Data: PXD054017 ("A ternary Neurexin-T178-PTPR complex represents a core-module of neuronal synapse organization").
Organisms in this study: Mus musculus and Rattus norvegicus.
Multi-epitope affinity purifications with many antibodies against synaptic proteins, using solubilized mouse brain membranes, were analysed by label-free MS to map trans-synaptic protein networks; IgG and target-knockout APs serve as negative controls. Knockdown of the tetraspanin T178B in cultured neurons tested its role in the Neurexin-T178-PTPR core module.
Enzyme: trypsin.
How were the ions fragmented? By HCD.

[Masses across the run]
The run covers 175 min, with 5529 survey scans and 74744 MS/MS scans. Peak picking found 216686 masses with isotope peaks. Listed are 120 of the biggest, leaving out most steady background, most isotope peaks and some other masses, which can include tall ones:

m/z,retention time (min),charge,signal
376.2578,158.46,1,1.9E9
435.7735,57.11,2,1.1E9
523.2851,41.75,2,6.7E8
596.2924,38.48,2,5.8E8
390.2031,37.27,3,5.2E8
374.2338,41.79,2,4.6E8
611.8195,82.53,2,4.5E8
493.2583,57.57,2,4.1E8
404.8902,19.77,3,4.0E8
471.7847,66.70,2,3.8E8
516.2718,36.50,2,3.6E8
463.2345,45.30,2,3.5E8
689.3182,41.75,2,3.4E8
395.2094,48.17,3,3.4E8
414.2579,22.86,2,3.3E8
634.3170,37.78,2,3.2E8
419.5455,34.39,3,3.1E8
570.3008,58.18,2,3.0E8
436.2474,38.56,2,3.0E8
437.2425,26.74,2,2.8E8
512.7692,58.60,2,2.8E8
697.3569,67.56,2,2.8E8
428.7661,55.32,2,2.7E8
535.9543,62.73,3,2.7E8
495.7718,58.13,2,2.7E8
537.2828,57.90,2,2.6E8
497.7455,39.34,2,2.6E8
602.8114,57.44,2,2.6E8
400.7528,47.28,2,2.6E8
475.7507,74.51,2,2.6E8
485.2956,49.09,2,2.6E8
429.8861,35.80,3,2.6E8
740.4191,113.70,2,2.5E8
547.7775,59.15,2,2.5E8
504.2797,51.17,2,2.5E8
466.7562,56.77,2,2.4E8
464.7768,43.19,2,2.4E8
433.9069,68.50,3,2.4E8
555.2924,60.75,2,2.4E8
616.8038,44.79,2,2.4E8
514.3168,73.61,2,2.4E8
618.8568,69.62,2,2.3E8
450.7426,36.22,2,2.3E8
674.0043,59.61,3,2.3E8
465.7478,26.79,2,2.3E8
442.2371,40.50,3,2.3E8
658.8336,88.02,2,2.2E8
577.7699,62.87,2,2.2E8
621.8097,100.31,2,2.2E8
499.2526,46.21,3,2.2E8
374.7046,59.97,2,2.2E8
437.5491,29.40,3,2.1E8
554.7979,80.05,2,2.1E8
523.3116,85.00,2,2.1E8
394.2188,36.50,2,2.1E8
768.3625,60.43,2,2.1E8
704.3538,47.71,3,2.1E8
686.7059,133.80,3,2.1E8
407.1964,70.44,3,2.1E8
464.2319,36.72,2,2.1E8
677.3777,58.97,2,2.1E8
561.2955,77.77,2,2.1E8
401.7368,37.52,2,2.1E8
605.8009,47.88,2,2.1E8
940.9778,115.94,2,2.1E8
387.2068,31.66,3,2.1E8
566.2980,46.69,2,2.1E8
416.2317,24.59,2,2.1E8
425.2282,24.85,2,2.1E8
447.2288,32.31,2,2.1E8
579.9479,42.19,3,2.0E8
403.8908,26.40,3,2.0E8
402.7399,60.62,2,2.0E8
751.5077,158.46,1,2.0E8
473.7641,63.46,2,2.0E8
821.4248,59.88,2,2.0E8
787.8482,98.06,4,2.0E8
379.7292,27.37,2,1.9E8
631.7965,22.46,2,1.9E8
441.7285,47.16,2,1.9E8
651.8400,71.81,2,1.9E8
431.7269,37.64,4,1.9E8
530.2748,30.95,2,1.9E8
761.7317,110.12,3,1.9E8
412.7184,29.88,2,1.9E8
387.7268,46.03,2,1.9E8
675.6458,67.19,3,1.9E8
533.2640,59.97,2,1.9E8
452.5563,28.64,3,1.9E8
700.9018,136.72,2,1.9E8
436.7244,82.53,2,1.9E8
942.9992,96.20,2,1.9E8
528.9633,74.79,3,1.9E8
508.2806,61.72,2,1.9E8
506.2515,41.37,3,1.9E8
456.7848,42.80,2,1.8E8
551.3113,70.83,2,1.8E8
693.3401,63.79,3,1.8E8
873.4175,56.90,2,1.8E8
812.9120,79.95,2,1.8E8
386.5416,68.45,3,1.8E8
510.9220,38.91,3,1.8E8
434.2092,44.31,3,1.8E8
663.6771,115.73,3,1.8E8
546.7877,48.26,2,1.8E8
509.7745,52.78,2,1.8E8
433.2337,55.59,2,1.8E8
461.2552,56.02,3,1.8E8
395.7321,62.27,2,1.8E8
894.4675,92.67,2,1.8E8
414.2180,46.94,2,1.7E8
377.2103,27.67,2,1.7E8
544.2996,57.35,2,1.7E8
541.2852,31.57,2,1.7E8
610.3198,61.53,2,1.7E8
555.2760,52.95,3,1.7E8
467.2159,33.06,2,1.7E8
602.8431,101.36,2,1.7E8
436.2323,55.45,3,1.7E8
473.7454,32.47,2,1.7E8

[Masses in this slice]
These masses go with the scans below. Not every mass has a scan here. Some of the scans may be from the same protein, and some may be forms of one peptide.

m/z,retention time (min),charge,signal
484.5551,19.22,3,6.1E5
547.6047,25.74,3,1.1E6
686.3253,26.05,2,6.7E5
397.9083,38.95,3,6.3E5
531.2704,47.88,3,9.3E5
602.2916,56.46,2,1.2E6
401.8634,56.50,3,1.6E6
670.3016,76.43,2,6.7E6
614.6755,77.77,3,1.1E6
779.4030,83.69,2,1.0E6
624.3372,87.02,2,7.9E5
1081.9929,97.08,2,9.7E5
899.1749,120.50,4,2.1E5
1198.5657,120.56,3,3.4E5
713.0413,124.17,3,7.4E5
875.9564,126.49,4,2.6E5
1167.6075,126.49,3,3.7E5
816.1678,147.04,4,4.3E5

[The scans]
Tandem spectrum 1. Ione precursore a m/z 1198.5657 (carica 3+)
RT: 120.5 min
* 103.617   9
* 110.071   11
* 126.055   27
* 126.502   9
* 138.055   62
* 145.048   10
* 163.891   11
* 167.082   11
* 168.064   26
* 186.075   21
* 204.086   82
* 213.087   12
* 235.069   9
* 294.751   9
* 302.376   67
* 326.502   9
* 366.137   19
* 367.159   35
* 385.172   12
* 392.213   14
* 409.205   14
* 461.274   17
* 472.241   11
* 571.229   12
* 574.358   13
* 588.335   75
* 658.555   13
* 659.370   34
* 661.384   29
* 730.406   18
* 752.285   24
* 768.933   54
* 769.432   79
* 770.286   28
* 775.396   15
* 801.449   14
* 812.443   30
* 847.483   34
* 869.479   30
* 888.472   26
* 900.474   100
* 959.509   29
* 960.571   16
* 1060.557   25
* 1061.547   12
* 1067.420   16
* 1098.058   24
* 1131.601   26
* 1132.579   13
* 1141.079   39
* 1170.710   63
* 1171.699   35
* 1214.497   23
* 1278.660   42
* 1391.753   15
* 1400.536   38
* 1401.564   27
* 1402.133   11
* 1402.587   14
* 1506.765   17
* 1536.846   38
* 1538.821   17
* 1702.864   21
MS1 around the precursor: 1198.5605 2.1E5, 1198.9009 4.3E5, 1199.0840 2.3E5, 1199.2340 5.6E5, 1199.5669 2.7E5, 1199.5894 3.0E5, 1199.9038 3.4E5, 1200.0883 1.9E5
Possible peptides:
  EAHESSEPEAFGEPASEGESPGPDPLLSVSLGGLSK [probable]
Source protein: Serine/threonine-protein kinase LMTK1 (Aatk, Q80YE4)
Interpreted peaks:
  110.071 H immonium
  367.159 internal PGPD
  385.172 internal EPAS
  461.274 y5
  571.229 internal PASEGE
  574.358 y6
  661.384 y7
  752.285 b7-H2O
  768.933 y16++
  769.432 y16++ iso1
  770.286 b7
  812.443 y17++
  847.483 y9
  960.571 y10
  1067.420 b10
  1170.710 y12
  1171.699 y12 iso1
  1214.497 b11
  1400.536 b13
  1536.846 y16

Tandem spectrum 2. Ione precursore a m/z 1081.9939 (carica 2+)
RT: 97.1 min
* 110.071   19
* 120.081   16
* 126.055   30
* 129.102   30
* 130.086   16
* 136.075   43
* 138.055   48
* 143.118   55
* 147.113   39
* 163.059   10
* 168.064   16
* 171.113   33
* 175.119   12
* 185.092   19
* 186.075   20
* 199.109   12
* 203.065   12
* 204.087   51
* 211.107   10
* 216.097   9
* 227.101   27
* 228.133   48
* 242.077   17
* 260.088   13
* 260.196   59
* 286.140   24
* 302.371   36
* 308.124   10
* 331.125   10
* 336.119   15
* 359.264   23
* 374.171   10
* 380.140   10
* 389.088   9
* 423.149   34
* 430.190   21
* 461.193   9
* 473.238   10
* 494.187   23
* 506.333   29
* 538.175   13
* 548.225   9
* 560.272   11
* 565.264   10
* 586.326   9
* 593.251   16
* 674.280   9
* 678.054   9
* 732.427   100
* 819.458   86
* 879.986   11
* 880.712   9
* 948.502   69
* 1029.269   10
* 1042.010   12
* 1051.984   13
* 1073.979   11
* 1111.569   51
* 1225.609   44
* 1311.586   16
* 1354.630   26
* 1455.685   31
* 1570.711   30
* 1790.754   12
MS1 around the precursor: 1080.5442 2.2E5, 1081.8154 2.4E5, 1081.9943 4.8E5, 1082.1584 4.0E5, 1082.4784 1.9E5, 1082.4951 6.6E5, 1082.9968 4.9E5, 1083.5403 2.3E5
Possible peptides:
  AVDSGYDTENYESPEFVLK [secure]
Source protein: Serine/threonine-protein kinase LMTK1 (Aatk, Q80YE4)
Interpreted peaks:
  120.081 F immonium
  129.102 y1-H2O
  130.086 y1-NH3
  136.075 Y immonium
  143.118 a2
  147.113 y1
  171.113 b2
  185.092 internal SP
  199.109 internal PE-CO
  203.065 internal DS
  227.101 internal PE
  242.077 internal DSG-H2O
  260.088 internal DSG
  260.196 y2
  286.140 b3
  308.124 internal SGY
  336.119 internal GYD
  359.264 y3
  374.171 internal PEF
  380.140 internal YDT
  423.149 internal DSGY
  430.190 b5
  473.238 internal PEFV
  494.187 internal NYES
  506.333 y4
  565.264 a6
  586.326 internal PEFVL
  593.251 b6
  732.427 y6
  819.458 y7
  948.502 y8
  1111.569 y9
  1225.609 y10
  1455.685 y12
  1570.711 y13

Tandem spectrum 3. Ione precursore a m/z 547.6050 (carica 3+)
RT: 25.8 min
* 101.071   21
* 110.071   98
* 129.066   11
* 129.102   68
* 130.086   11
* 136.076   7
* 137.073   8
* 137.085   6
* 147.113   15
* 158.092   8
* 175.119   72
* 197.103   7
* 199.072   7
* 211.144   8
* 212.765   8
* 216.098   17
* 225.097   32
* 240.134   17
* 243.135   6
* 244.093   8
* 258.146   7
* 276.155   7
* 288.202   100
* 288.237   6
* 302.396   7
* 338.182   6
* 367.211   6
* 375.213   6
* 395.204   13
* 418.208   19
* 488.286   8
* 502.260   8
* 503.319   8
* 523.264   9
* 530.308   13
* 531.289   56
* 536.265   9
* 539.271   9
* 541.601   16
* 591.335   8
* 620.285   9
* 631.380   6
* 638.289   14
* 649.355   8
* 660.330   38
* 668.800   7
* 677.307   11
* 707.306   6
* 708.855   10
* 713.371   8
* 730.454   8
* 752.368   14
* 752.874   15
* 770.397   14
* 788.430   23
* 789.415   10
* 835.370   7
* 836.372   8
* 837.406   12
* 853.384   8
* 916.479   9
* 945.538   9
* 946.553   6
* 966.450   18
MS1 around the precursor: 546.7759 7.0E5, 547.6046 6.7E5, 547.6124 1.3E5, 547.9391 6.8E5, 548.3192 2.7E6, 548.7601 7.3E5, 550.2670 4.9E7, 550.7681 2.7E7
Possible peptides:
  HSGIQDSQKEQDLR [secure]
Source protein: Serine/threonine-protein kinase LMTK1 (Aatk, Q80YE4)
Interpreted peaks:
  101.071 Q immonium
  110.071 H immonium
  158.092 y1-NH3
  175.119 y1
  197.103 a2
  216.098 internal SQ
  225.097 b2
  240.134 internal KE-H2O
  244.093 internal QD
  258.146 internal KE
  288.202 y2
  367.211 a4
  395.204 b4
  502.260 y8++
  523.264 b5
  531.289 y4
  541.601 p-H2O+++
  620.285 b6-H2O
  638.289 b6
  660.330 y5
  668.800 b12-NH3++
  677.307 b12++
  707.306 b7-H2O
  708.855 y12++
  752.368 y13++
  752.874 y13++ iso1
  788.430 y6
  835.370 b8-H2O
  853.384 b8
  916.479 y7

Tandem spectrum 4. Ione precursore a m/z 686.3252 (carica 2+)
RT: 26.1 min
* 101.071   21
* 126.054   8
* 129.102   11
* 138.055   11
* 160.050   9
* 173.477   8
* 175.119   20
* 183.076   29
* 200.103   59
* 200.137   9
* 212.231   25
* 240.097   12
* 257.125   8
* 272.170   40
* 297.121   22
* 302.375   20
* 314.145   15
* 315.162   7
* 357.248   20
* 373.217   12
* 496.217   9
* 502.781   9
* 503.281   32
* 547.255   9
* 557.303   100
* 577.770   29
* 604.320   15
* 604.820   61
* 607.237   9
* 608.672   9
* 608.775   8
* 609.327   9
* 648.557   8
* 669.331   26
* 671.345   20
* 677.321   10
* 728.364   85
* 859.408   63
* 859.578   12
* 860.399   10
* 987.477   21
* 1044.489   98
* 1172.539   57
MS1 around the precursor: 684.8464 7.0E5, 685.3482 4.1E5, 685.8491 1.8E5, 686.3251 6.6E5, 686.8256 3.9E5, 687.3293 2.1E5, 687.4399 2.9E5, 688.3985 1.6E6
Possible peptides:
  AQQGQMGNPSTPR [secure]
Source protein: Serine/threonine-protein kinase LMTK1 (Aatk, Q80YE4)
Interpreted peaks:
  101.071 Q immonium
  175.119 y1
  183.076 b2-NH3
  200.103 b2
  257.125 internal QQ
  272.170 y2
  314.145 internal QQG
  373.217 y3
  496.217 b5-NH3
  557.303 y5
  577.770 y11-H2O++
  671.345 y6
  677.321 p-H2O++
  728.364 y7
  859.408 y8
  860.399 y8 iso1
  987.477 y9
  1044.489 y10
  1172.539 y11

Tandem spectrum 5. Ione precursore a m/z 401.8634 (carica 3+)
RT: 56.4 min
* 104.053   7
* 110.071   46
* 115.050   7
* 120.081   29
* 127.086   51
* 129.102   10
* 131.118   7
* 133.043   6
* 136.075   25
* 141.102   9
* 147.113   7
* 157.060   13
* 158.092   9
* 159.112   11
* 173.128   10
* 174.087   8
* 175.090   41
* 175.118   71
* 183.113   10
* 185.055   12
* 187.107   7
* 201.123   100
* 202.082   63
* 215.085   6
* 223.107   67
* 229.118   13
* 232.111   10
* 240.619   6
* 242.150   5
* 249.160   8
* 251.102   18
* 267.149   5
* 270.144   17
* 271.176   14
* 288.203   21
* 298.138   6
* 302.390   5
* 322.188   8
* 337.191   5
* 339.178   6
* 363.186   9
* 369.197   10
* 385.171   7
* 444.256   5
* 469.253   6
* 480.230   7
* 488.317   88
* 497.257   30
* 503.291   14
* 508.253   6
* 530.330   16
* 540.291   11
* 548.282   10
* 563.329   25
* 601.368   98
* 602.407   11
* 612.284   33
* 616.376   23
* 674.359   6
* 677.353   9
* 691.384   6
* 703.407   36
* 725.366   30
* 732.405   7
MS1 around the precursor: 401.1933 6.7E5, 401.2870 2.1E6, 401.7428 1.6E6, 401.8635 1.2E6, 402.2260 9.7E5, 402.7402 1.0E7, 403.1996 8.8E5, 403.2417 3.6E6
Possible peptides:
  DLSYLDQGHR [secure]
Source protein: Rho GTPase-activating protein 35 (Arhgap35, Q91YM2)
Interpreted peaks:
  110.071 H immonium
  136.075 Y immonium
  158.092 y1-NH3
  175.118 y1
  201.123 a2
  229.118 b2
  240.619 y4-NH3++
  298.138 b3-H2O
  363.186 y6++
  369.197 y3
  480.230 y4-NH3
  497.257 y4
  612.284 y5
  725.366 y6

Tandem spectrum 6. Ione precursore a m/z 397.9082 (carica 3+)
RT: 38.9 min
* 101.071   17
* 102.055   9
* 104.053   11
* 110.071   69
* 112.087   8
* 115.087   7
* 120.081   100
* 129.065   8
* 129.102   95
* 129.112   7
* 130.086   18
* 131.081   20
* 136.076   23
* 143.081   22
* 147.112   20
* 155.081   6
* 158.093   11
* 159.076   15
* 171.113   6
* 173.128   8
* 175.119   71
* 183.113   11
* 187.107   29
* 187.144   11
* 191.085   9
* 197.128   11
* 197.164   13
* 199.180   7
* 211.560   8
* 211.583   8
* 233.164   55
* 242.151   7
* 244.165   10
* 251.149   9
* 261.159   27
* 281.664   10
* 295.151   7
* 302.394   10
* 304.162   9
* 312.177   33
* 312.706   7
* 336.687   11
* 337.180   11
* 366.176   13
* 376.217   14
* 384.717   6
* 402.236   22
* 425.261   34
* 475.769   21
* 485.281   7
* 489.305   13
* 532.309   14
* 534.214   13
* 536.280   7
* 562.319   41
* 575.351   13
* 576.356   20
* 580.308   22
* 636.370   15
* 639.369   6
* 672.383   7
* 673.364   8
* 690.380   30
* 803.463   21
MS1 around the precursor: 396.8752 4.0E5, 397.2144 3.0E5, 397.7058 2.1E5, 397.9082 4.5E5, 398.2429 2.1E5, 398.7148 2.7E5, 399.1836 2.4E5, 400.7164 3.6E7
Possible peptides:
  KLFLQHIHR [secure]
Source protein: Rho GTPase-activating protein 35 (Arhgap35, Q91YM2)
Interpreted peaks:
  101.071 Q immonium
  110.071 H immonium
  112.087 R-NH3 immonium
  120.081 F immonium
  129.112 R immonium
  158.093 y1-NH3
  175.119 y1
  233.164 internal LF-CO
  242.151 internal LQ
  251.149 internal HI
  261.159 internal LF
  281.664 y4++
  295.151 y2-NH3
  312.177 y2
  337.180 y5-NH3++
  402.236 y6++
  425.261 y3
  475.769 y7++
  532.309 y8++
  562.319 y4
  690.380 y5
  803.463 y6

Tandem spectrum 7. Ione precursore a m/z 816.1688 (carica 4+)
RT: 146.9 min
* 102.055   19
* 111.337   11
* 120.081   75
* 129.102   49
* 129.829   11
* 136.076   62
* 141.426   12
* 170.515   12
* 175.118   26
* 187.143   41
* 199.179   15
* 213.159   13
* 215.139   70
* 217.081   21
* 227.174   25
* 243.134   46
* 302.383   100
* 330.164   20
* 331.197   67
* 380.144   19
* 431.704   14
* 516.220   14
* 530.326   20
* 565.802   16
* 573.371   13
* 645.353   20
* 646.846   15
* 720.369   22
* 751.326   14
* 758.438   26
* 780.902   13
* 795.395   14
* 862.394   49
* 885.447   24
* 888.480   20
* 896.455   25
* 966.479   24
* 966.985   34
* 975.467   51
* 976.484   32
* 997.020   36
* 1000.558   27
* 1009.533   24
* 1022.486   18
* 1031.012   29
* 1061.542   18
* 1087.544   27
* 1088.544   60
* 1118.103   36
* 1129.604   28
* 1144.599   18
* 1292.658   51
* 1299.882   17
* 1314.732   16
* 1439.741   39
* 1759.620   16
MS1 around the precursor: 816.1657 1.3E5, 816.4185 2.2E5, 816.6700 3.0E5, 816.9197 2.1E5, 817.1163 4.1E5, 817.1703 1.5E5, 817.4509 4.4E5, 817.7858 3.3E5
Possible peptides:
  AKEEFQELLLEYSELFYELELDAKPSK [secure]
Source protein: Rho GTPase-activating protein 35 (Arhgap35, Q91YM2)
Interpreted peaks:
  102.055 E immonium
  120.081 F immonium
  129.102 y1-H2O
  136.076 Y immonium
  199.179 internal LL-CO
  215.139 internal EL-CO
  217.081 internal SE
  227.174 internal LL
  243.134 internal EL
  330.164 internal SEL
  331.197 y3
  380.144 internal EYS
  431.704 b7++
  530.326 y5
  645.353 y6
  646.846 y11++
  720.369 y12++
  758.438 y7
  862.394 b7
  966.479 y16++
  966.985 y16++ iso1
  975.467 b8
  976.484 b16-H2O++
  1000.558 y9
  1022.486 y17-NH3++
  1031.012 y17++
  1087.544 y18++
  1088.544 b9
  1129.604 y10
  1292.658 y11
  1439.741 y12

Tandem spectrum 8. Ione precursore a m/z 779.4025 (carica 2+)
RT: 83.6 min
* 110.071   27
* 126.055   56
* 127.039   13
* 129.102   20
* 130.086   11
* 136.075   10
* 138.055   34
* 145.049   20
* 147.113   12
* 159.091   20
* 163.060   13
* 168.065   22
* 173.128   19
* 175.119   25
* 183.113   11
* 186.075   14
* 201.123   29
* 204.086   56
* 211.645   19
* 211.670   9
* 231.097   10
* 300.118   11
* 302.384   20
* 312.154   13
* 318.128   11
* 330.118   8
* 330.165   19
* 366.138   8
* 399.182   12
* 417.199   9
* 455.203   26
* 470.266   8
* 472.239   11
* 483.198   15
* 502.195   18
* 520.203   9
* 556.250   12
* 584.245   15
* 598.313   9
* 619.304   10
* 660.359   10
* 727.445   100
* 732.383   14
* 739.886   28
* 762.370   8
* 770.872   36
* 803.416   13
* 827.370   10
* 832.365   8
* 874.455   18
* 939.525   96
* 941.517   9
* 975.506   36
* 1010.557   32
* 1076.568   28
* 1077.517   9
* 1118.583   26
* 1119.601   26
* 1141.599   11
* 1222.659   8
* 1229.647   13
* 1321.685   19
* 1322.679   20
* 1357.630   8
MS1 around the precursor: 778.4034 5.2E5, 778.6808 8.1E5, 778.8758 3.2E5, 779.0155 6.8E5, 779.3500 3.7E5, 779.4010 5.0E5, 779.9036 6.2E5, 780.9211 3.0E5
Possible peptides:
  VTESMAPDPLTLQR [secure]
Source protein: Serine/threonine-protein kinase LMTK1 (Aatk, Q80YE4)
Interpreted peaks:
  173.128 a2
  175.119 y1
  183.113 b2-H2O
  201.123 b2
  300.118 internal TES-H2O
  312.154 b3-H2O
  318.128 internal TES
  330.165 b3
  399.182 b4-H2O
  417.199 b4
  470.266 y8++
  727.445 y6
  939.525 y8
  1010.557 y9
  1141.599 y10

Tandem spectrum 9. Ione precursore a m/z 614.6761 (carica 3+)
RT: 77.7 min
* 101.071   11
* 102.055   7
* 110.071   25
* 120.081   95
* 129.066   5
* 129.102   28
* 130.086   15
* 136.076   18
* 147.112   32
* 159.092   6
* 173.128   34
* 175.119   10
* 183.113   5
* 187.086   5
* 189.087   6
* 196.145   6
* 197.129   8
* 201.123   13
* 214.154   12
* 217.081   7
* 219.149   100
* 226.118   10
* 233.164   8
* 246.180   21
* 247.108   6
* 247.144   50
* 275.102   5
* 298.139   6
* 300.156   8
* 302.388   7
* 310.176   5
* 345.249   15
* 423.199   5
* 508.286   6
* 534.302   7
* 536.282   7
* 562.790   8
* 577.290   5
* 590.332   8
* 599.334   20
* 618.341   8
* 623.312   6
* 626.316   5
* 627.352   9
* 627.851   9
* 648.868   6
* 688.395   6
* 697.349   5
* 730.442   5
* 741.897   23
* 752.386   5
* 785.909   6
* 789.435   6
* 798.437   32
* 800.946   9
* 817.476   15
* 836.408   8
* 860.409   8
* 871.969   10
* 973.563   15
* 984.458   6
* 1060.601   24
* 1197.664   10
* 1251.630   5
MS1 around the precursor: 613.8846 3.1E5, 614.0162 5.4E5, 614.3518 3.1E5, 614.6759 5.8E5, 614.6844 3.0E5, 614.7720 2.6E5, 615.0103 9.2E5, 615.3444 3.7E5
Possible peptides:
  VFLGEVHSGVSGTQVVVK [secure]
Source protein: Serine/threonine-protein kinase LMTK1 (Aatk, Q80YE4)
Interpreted peaks:
  101.071 Q immonium
  102.055 E immonium
  110.071 H immonium
  120.081 F immonium
  129.102 y1-H2O
  130.086 y1-NH3
  147.112 y1
  173.128 y3++
  219.149 a2
  246.180 y2
  247.144 b2
  300.156 internal LGE
  345.249 y3
  423.199 internal GEVH
  590.332 y12-H2O++
  599.334 y12++
  627.352 b6-H2O
  648.868 y13++
  730.442 y7
  741.897 y15++
  789.435 y16-H2O++
  798.437 y16++
  817.476 y8
  871.969 y17++
  973.563 y10
  1060.601 y11
  1197.664 y12

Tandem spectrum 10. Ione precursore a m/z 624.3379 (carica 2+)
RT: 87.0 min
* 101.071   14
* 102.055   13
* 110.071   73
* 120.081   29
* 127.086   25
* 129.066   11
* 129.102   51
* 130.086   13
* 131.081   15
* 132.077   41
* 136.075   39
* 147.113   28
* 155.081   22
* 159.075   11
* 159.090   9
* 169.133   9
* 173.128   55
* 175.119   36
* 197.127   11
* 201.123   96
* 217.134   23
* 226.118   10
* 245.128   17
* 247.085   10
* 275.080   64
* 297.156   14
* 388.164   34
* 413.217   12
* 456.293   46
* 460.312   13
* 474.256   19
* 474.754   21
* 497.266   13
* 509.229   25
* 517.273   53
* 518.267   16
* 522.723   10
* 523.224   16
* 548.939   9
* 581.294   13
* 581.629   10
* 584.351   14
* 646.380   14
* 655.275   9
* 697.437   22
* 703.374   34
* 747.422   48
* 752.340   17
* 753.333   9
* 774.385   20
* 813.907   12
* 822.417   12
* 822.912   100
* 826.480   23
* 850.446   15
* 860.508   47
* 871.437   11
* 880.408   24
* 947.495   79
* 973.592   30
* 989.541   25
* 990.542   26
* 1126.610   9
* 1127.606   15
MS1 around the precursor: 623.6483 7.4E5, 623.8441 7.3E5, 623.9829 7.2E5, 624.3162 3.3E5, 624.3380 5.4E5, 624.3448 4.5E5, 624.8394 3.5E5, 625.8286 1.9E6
Possible peptides:
  NC[+57.0215]LLTADLTVK [secure]
Source protein: Serine/threonine-protein kinase LMTK1 (Aatk, Q80YE4)
Interpreted peaks:
  129.102 y1-H2O
  130.086 y1-NH3
  147.113 y1
  247.085 a2
  275.080 b2
  388.164 b3
  460.312 y4
  646.380 y6
  747.422 y7
  860.508 y8
  973.592 y9
Another precursor seems to contribute: AGPPGFSEHYELQPLAR [z=3] - b2 129.066, y1 175.119, b3 226.118, y4 456.293, y5 584.351, y6 697.437, y7 826.480, y8 989.541, y9 1126.610

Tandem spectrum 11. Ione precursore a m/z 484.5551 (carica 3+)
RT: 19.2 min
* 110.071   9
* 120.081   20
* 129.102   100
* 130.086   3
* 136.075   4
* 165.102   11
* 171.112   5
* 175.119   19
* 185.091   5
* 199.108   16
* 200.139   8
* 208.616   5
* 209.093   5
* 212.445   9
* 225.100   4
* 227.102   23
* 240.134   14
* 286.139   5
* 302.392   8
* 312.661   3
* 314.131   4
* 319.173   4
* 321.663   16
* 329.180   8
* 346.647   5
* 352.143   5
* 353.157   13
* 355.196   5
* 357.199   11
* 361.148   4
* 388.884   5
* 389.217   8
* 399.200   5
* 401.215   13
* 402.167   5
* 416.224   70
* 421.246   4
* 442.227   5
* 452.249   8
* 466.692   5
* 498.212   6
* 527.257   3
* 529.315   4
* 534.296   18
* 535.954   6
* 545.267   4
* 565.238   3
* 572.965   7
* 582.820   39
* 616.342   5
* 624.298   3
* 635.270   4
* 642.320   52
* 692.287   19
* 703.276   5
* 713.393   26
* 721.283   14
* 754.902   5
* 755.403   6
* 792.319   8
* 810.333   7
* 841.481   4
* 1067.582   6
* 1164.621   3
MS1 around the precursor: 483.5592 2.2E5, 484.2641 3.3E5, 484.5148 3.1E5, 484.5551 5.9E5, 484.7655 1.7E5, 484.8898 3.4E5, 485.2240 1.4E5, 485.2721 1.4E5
Possible peptides:
  AGHSPDSSAPEPGSR [secure]
Source protein: Serine/threonine-protein kinase LMTK1 (Aatk, Q80YE4)
Interpreted peaks:
  110.071 H immonium
  175.119 y1
  208.616 y4++
  312.661 y6-H2O++
  319.173 y3
  321.663 y6++
  353.157 b4
  361.148 b8-H2O++
  399.200 y4-NH3
  416.224 y4
  527.257 y5-H2O
  545.267 y5
  565.238 b6
  642.320 y6
  721.283 b8-H2O
  792.319 b9-H2O
  810.333 b9
Another precursor seems to contribute: AKEPSEKPPEKPSKPER [z=4] - b2 200.139, b3 329.180, y3 401.215, y4 529.315, y5 616.342, y6 713.393, y7 841.481, y9 1067.582, y10 1164.621

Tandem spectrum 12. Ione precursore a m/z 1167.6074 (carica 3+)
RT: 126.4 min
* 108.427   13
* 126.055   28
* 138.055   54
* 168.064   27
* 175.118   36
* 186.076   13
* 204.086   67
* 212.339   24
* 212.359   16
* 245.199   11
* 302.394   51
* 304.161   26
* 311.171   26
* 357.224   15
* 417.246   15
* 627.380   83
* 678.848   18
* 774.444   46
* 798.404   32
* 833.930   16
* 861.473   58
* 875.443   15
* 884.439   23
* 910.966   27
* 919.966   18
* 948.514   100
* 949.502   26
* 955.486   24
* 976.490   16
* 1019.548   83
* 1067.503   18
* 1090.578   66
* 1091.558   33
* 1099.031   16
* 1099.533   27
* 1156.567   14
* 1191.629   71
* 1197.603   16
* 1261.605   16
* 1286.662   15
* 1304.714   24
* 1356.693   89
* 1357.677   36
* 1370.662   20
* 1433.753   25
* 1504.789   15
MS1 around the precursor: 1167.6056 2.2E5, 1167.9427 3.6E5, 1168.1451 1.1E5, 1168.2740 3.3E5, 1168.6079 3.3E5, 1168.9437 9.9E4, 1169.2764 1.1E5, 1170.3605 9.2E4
Possible peptides:
  SLRPGGSTGLGSGSAAPAAATAASAELTAASSFPLLER [secure]
Source protein: Serine/threonine-protein kinase LMTK1 (Aatk, Q80YE4)
Interpreted peaks:
  175.118 y1
  304.161 y2
  311.171 internal AAPA
  357.224 b3
  417.246 y3
  627.380 y5
  678.848 b16++
  774.444 y6
  798.404 b19++
  833.930 b20++
  861.473 y7
  875.443 b21-H2O++
  884.439 b21++
  910.966 b22-H2O++
  919.966 b22++
  948.514 y8
  949.502 y8 iso1
  955.486 b23++
  1019.548 y9
  1090.578 y10
  1099.031 b26++
  1099.533 b26++ iso1
  1191.629 y11
  1197.603 b14-NH3
  1304.714 y12
  1356.693 b16
  1357.677 b16 iso1
  1433.753 y13
  1504.789 y14

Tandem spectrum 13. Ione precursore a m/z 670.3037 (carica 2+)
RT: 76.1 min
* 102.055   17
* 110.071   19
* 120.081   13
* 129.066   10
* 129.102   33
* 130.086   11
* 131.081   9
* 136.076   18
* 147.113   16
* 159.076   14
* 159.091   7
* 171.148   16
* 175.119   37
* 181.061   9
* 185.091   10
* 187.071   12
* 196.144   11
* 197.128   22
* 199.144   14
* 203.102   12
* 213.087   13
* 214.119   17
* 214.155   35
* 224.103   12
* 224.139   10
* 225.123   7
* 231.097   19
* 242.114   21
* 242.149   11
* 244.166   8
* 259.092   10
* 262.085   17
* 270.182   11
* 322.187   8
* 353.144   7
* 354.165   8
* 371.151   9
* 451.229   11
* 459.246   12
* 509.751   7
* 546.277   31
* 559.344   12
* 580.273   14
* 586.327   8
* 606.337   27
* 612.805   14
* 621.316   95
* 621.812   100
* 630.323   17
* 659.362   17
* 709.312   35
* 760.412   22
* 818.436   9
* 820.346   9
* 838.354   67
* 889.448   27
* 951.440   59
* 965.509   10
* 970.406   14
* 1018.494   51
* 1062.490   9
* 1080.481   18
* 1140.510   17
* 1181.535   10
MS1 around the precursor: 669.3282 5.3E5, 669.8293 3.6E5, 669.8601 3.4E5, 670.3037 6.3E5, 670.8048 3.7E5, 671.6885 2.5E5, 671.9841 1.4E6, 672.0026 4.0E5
Possible peptides:
  GTTELEEEFER [secure]
Source protein: Serine/threonine-protein kinase LMTK1 (Aatk, Q80YE4)
Interpreted peaks:
  102.055 E immonium
  120.081 F immonium
  131.081 a2
  159.076 b2
  175.119 y1
  242.114 b3-H2O
  371.151 b4-H2O
  451.229 y3
  580.273 y4
  709.312 y5
  820.346 y6-H2O
  838.354 y6
  951.440 y7
  1080.481 y8
  1181.535 y9

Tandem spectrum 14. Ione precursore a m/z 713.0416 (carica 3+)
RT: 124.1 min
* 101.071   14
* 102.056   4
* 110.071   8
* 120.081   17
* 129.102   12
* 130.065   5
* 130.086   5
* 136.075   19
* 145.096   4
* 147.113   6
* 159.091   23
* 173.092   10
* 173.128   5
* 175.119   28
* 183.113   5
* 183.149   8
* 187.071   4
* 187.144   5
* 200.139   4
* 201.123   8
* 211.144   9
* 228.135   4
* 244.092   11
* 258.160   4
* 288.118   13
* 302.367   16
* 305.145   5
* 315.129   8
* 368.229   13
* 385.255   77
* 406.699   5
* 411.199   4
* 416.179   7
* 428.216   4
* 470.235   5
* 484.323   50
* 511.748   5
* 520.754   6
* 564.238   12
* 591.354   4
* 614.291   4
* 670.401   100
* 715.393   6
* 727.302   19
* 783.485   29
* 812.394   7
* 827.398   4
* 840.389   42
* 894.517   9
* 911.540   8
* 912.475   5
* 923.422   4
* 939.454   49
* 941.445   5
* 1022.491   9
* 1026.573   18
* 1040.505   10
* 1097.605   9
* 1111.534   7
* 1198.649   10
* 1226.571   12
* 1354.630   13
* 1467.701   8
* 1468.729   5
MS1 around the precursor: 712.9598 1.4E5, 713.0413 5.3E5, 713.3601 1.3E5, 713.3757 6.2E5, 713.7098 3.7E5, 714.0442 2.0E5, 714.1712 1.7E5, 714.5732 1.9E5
Possible peptides:
  YREDYLVTADQLWVPLR [secure]
Source protein: Serine/threonine-protein kinase LMTK1 (Aatk, Q80YE4)
Interpreted peaks:
  101.071 Q immonium
  102.056 E immonium
  136.075 Y immonium
  145.096 internal TA-CO
  159.091 W immonium
  173.092 internal TA
  173.128 internal VT-CO
  175.119 y1
  183.113 internal VT-H2O
  183.149 internal PL-CO
  187.071 internal AD
  201.123 internal VT
  211.144 internal PL
  244.092 internal DQ
  288.118 internal TAD
  315.129 internal ADQ
  368.229 y3-NH3
  385.255 y3
  416.179 internal TADQ
  428.216 internal ADQL
  470.235 b7++
  484.323 y4
  511.748 b8-H2O++
  520.754 b8++
  564.238 b4
  670.401 y5
  727.302 b5
  783.485 y6
  812.394 a6
  827.398 b13++
  840.389 b6
  894.517 y7-NH3
  911.540 y7
  939.454 b7
  1022.491 b8-H2O
  1026.573 y8
  1040.505 b8
  1097.605 y9
  1111.534 b9
  1198.649 y10
  1226.571 b10
  1354.630 b11
  1467.701 b12

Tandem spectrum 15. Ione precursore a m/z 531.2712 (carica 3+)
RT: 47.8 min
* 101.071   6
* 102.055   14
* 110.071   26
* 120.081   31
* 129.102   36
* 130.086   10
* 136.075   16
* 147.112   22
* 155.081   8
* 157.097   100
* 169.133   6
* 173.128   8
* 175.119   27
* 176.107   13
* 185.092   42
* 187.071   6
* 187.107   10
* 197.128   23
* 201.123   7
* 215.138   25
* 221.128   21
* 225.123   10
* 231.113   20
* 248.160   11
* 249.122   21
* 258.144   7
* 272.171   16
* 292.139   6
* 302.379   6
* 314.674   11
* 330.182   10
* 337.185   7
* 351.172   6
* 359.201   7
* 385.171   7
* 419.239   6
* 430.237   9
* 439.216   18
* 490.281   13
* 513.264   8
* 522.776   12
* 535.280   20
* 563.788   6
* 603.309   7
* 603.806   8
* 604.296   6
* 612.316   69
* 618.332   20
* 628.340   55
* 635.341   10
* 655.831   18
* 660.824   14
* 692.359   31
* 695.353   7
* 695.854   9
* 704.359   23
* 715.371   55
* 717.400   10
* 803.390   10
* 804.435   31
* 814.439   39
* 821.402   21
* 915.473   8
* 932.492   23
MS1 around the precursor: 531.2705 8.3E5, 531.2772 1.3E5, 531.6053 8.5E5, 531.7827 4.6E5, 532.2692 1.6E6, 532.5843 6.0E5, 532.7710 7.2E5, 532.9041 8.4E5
Possible peptides:
  SPPSPGHQSVQAFPR [secure]
Source protein: Serine/threonine-protein kinase LMTK1 (Aatk, Q80YE4)
Interpreted peaks:
  101.071 Q immonium
  110.071 H immonium
  120.081 F immonium
  155.081 internal PG
  157.097 a2
  175.119 y1
  185.092 b2
  187.107 internal SV
  272.171 y2
  292.139 internal PGH
  359.201 y6++
  419.239 y3
  490.281 y4
  535.280 y9++
  563.788 y10++
  603.309 y11-H2O++
  603.806 y11-NH3++
  612.316 y11++
  618.332 y5
  655.831 y12++
  660.824 b13++
  695.353 y13-H2O++
  695.854 y13-H2O++ iso1
  704.359 y13++
  717.400 y6
  804.435 y7
  915.473 y8-NH3
  932.492 y8

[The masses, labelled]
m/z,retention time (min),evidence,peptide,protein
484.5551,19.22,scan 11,AGHSPDSSAPEPGSR,Aatk
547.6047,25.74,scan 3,HSGIQDSQKEQDLR,Aatk
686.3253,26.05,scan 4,AQQGQMGNPSTPR,Aatk
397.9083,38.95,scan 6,KLFLQHIHR,Arhgap35
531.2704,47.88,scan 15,SPPSPGHQSVQAFPR,Aatk
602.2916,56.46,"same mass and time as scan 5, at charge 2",DLSYLDQGHR,Arhgap35
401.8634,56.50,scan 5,DLSYLDQGHR,Arhgap35
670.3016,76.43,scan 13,GTTELEEEFER,Aatk
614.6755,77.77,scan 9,VFLGEVHSGVSGTQVVVK,Aatk
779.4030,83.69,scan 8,VTESMAPDPLTLQR,Aatk
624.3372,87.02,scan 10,NC[+57.0215]LLTADLTVK,Aatk
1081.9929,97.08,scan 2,AVDSGYDTENYESPEFVLK,Aatk
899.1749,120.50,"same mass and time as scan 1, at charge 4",EAHESSEPEAFGEPASEGESPGPDPLLSVSLGGLSK,Aatk
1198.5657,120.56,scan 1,EAHESSEPEAFGEPASEGESPGPDPLLSVSLGGLSK,Aatk
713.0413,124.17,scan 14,YREDYLVTADQLWVPLR,Aatk
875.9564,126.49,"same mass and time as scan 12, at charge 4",SLRPGGSTGLGSGSAAPAAATAASAELTAASSFPLLER,Aatk
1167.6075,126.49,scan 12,SLRPGGSTGLGSGSAAPAAATAASAELTAASSFPLLER,Aatk
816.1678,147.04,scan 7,AKEEFQELLLEYSELFYELELDAKPSK,Arhgap35

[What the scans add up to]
- Scans 1, 2, 3, 4, 8, 9, 10, 11, 12, 13, 14 and 15: 12 peptides of Serine/threonine-protein kinase LMTK1 (Aatk, Q80YE4). These scans cover residues 140-157, 220-233, 259-269, 280-296, 403-413, 417-454, 938-992, 1018-1046, 1120-1132 and 1274-1288 of its 1365 residues.
- Scans 5, 6 and 7: 3 peptides of Rho GTPase-activating protein 35 (Arhgap35, Q91YM2). These scans cover residues 319-327, 488-514 and 1055-1064 of its 1499 residues.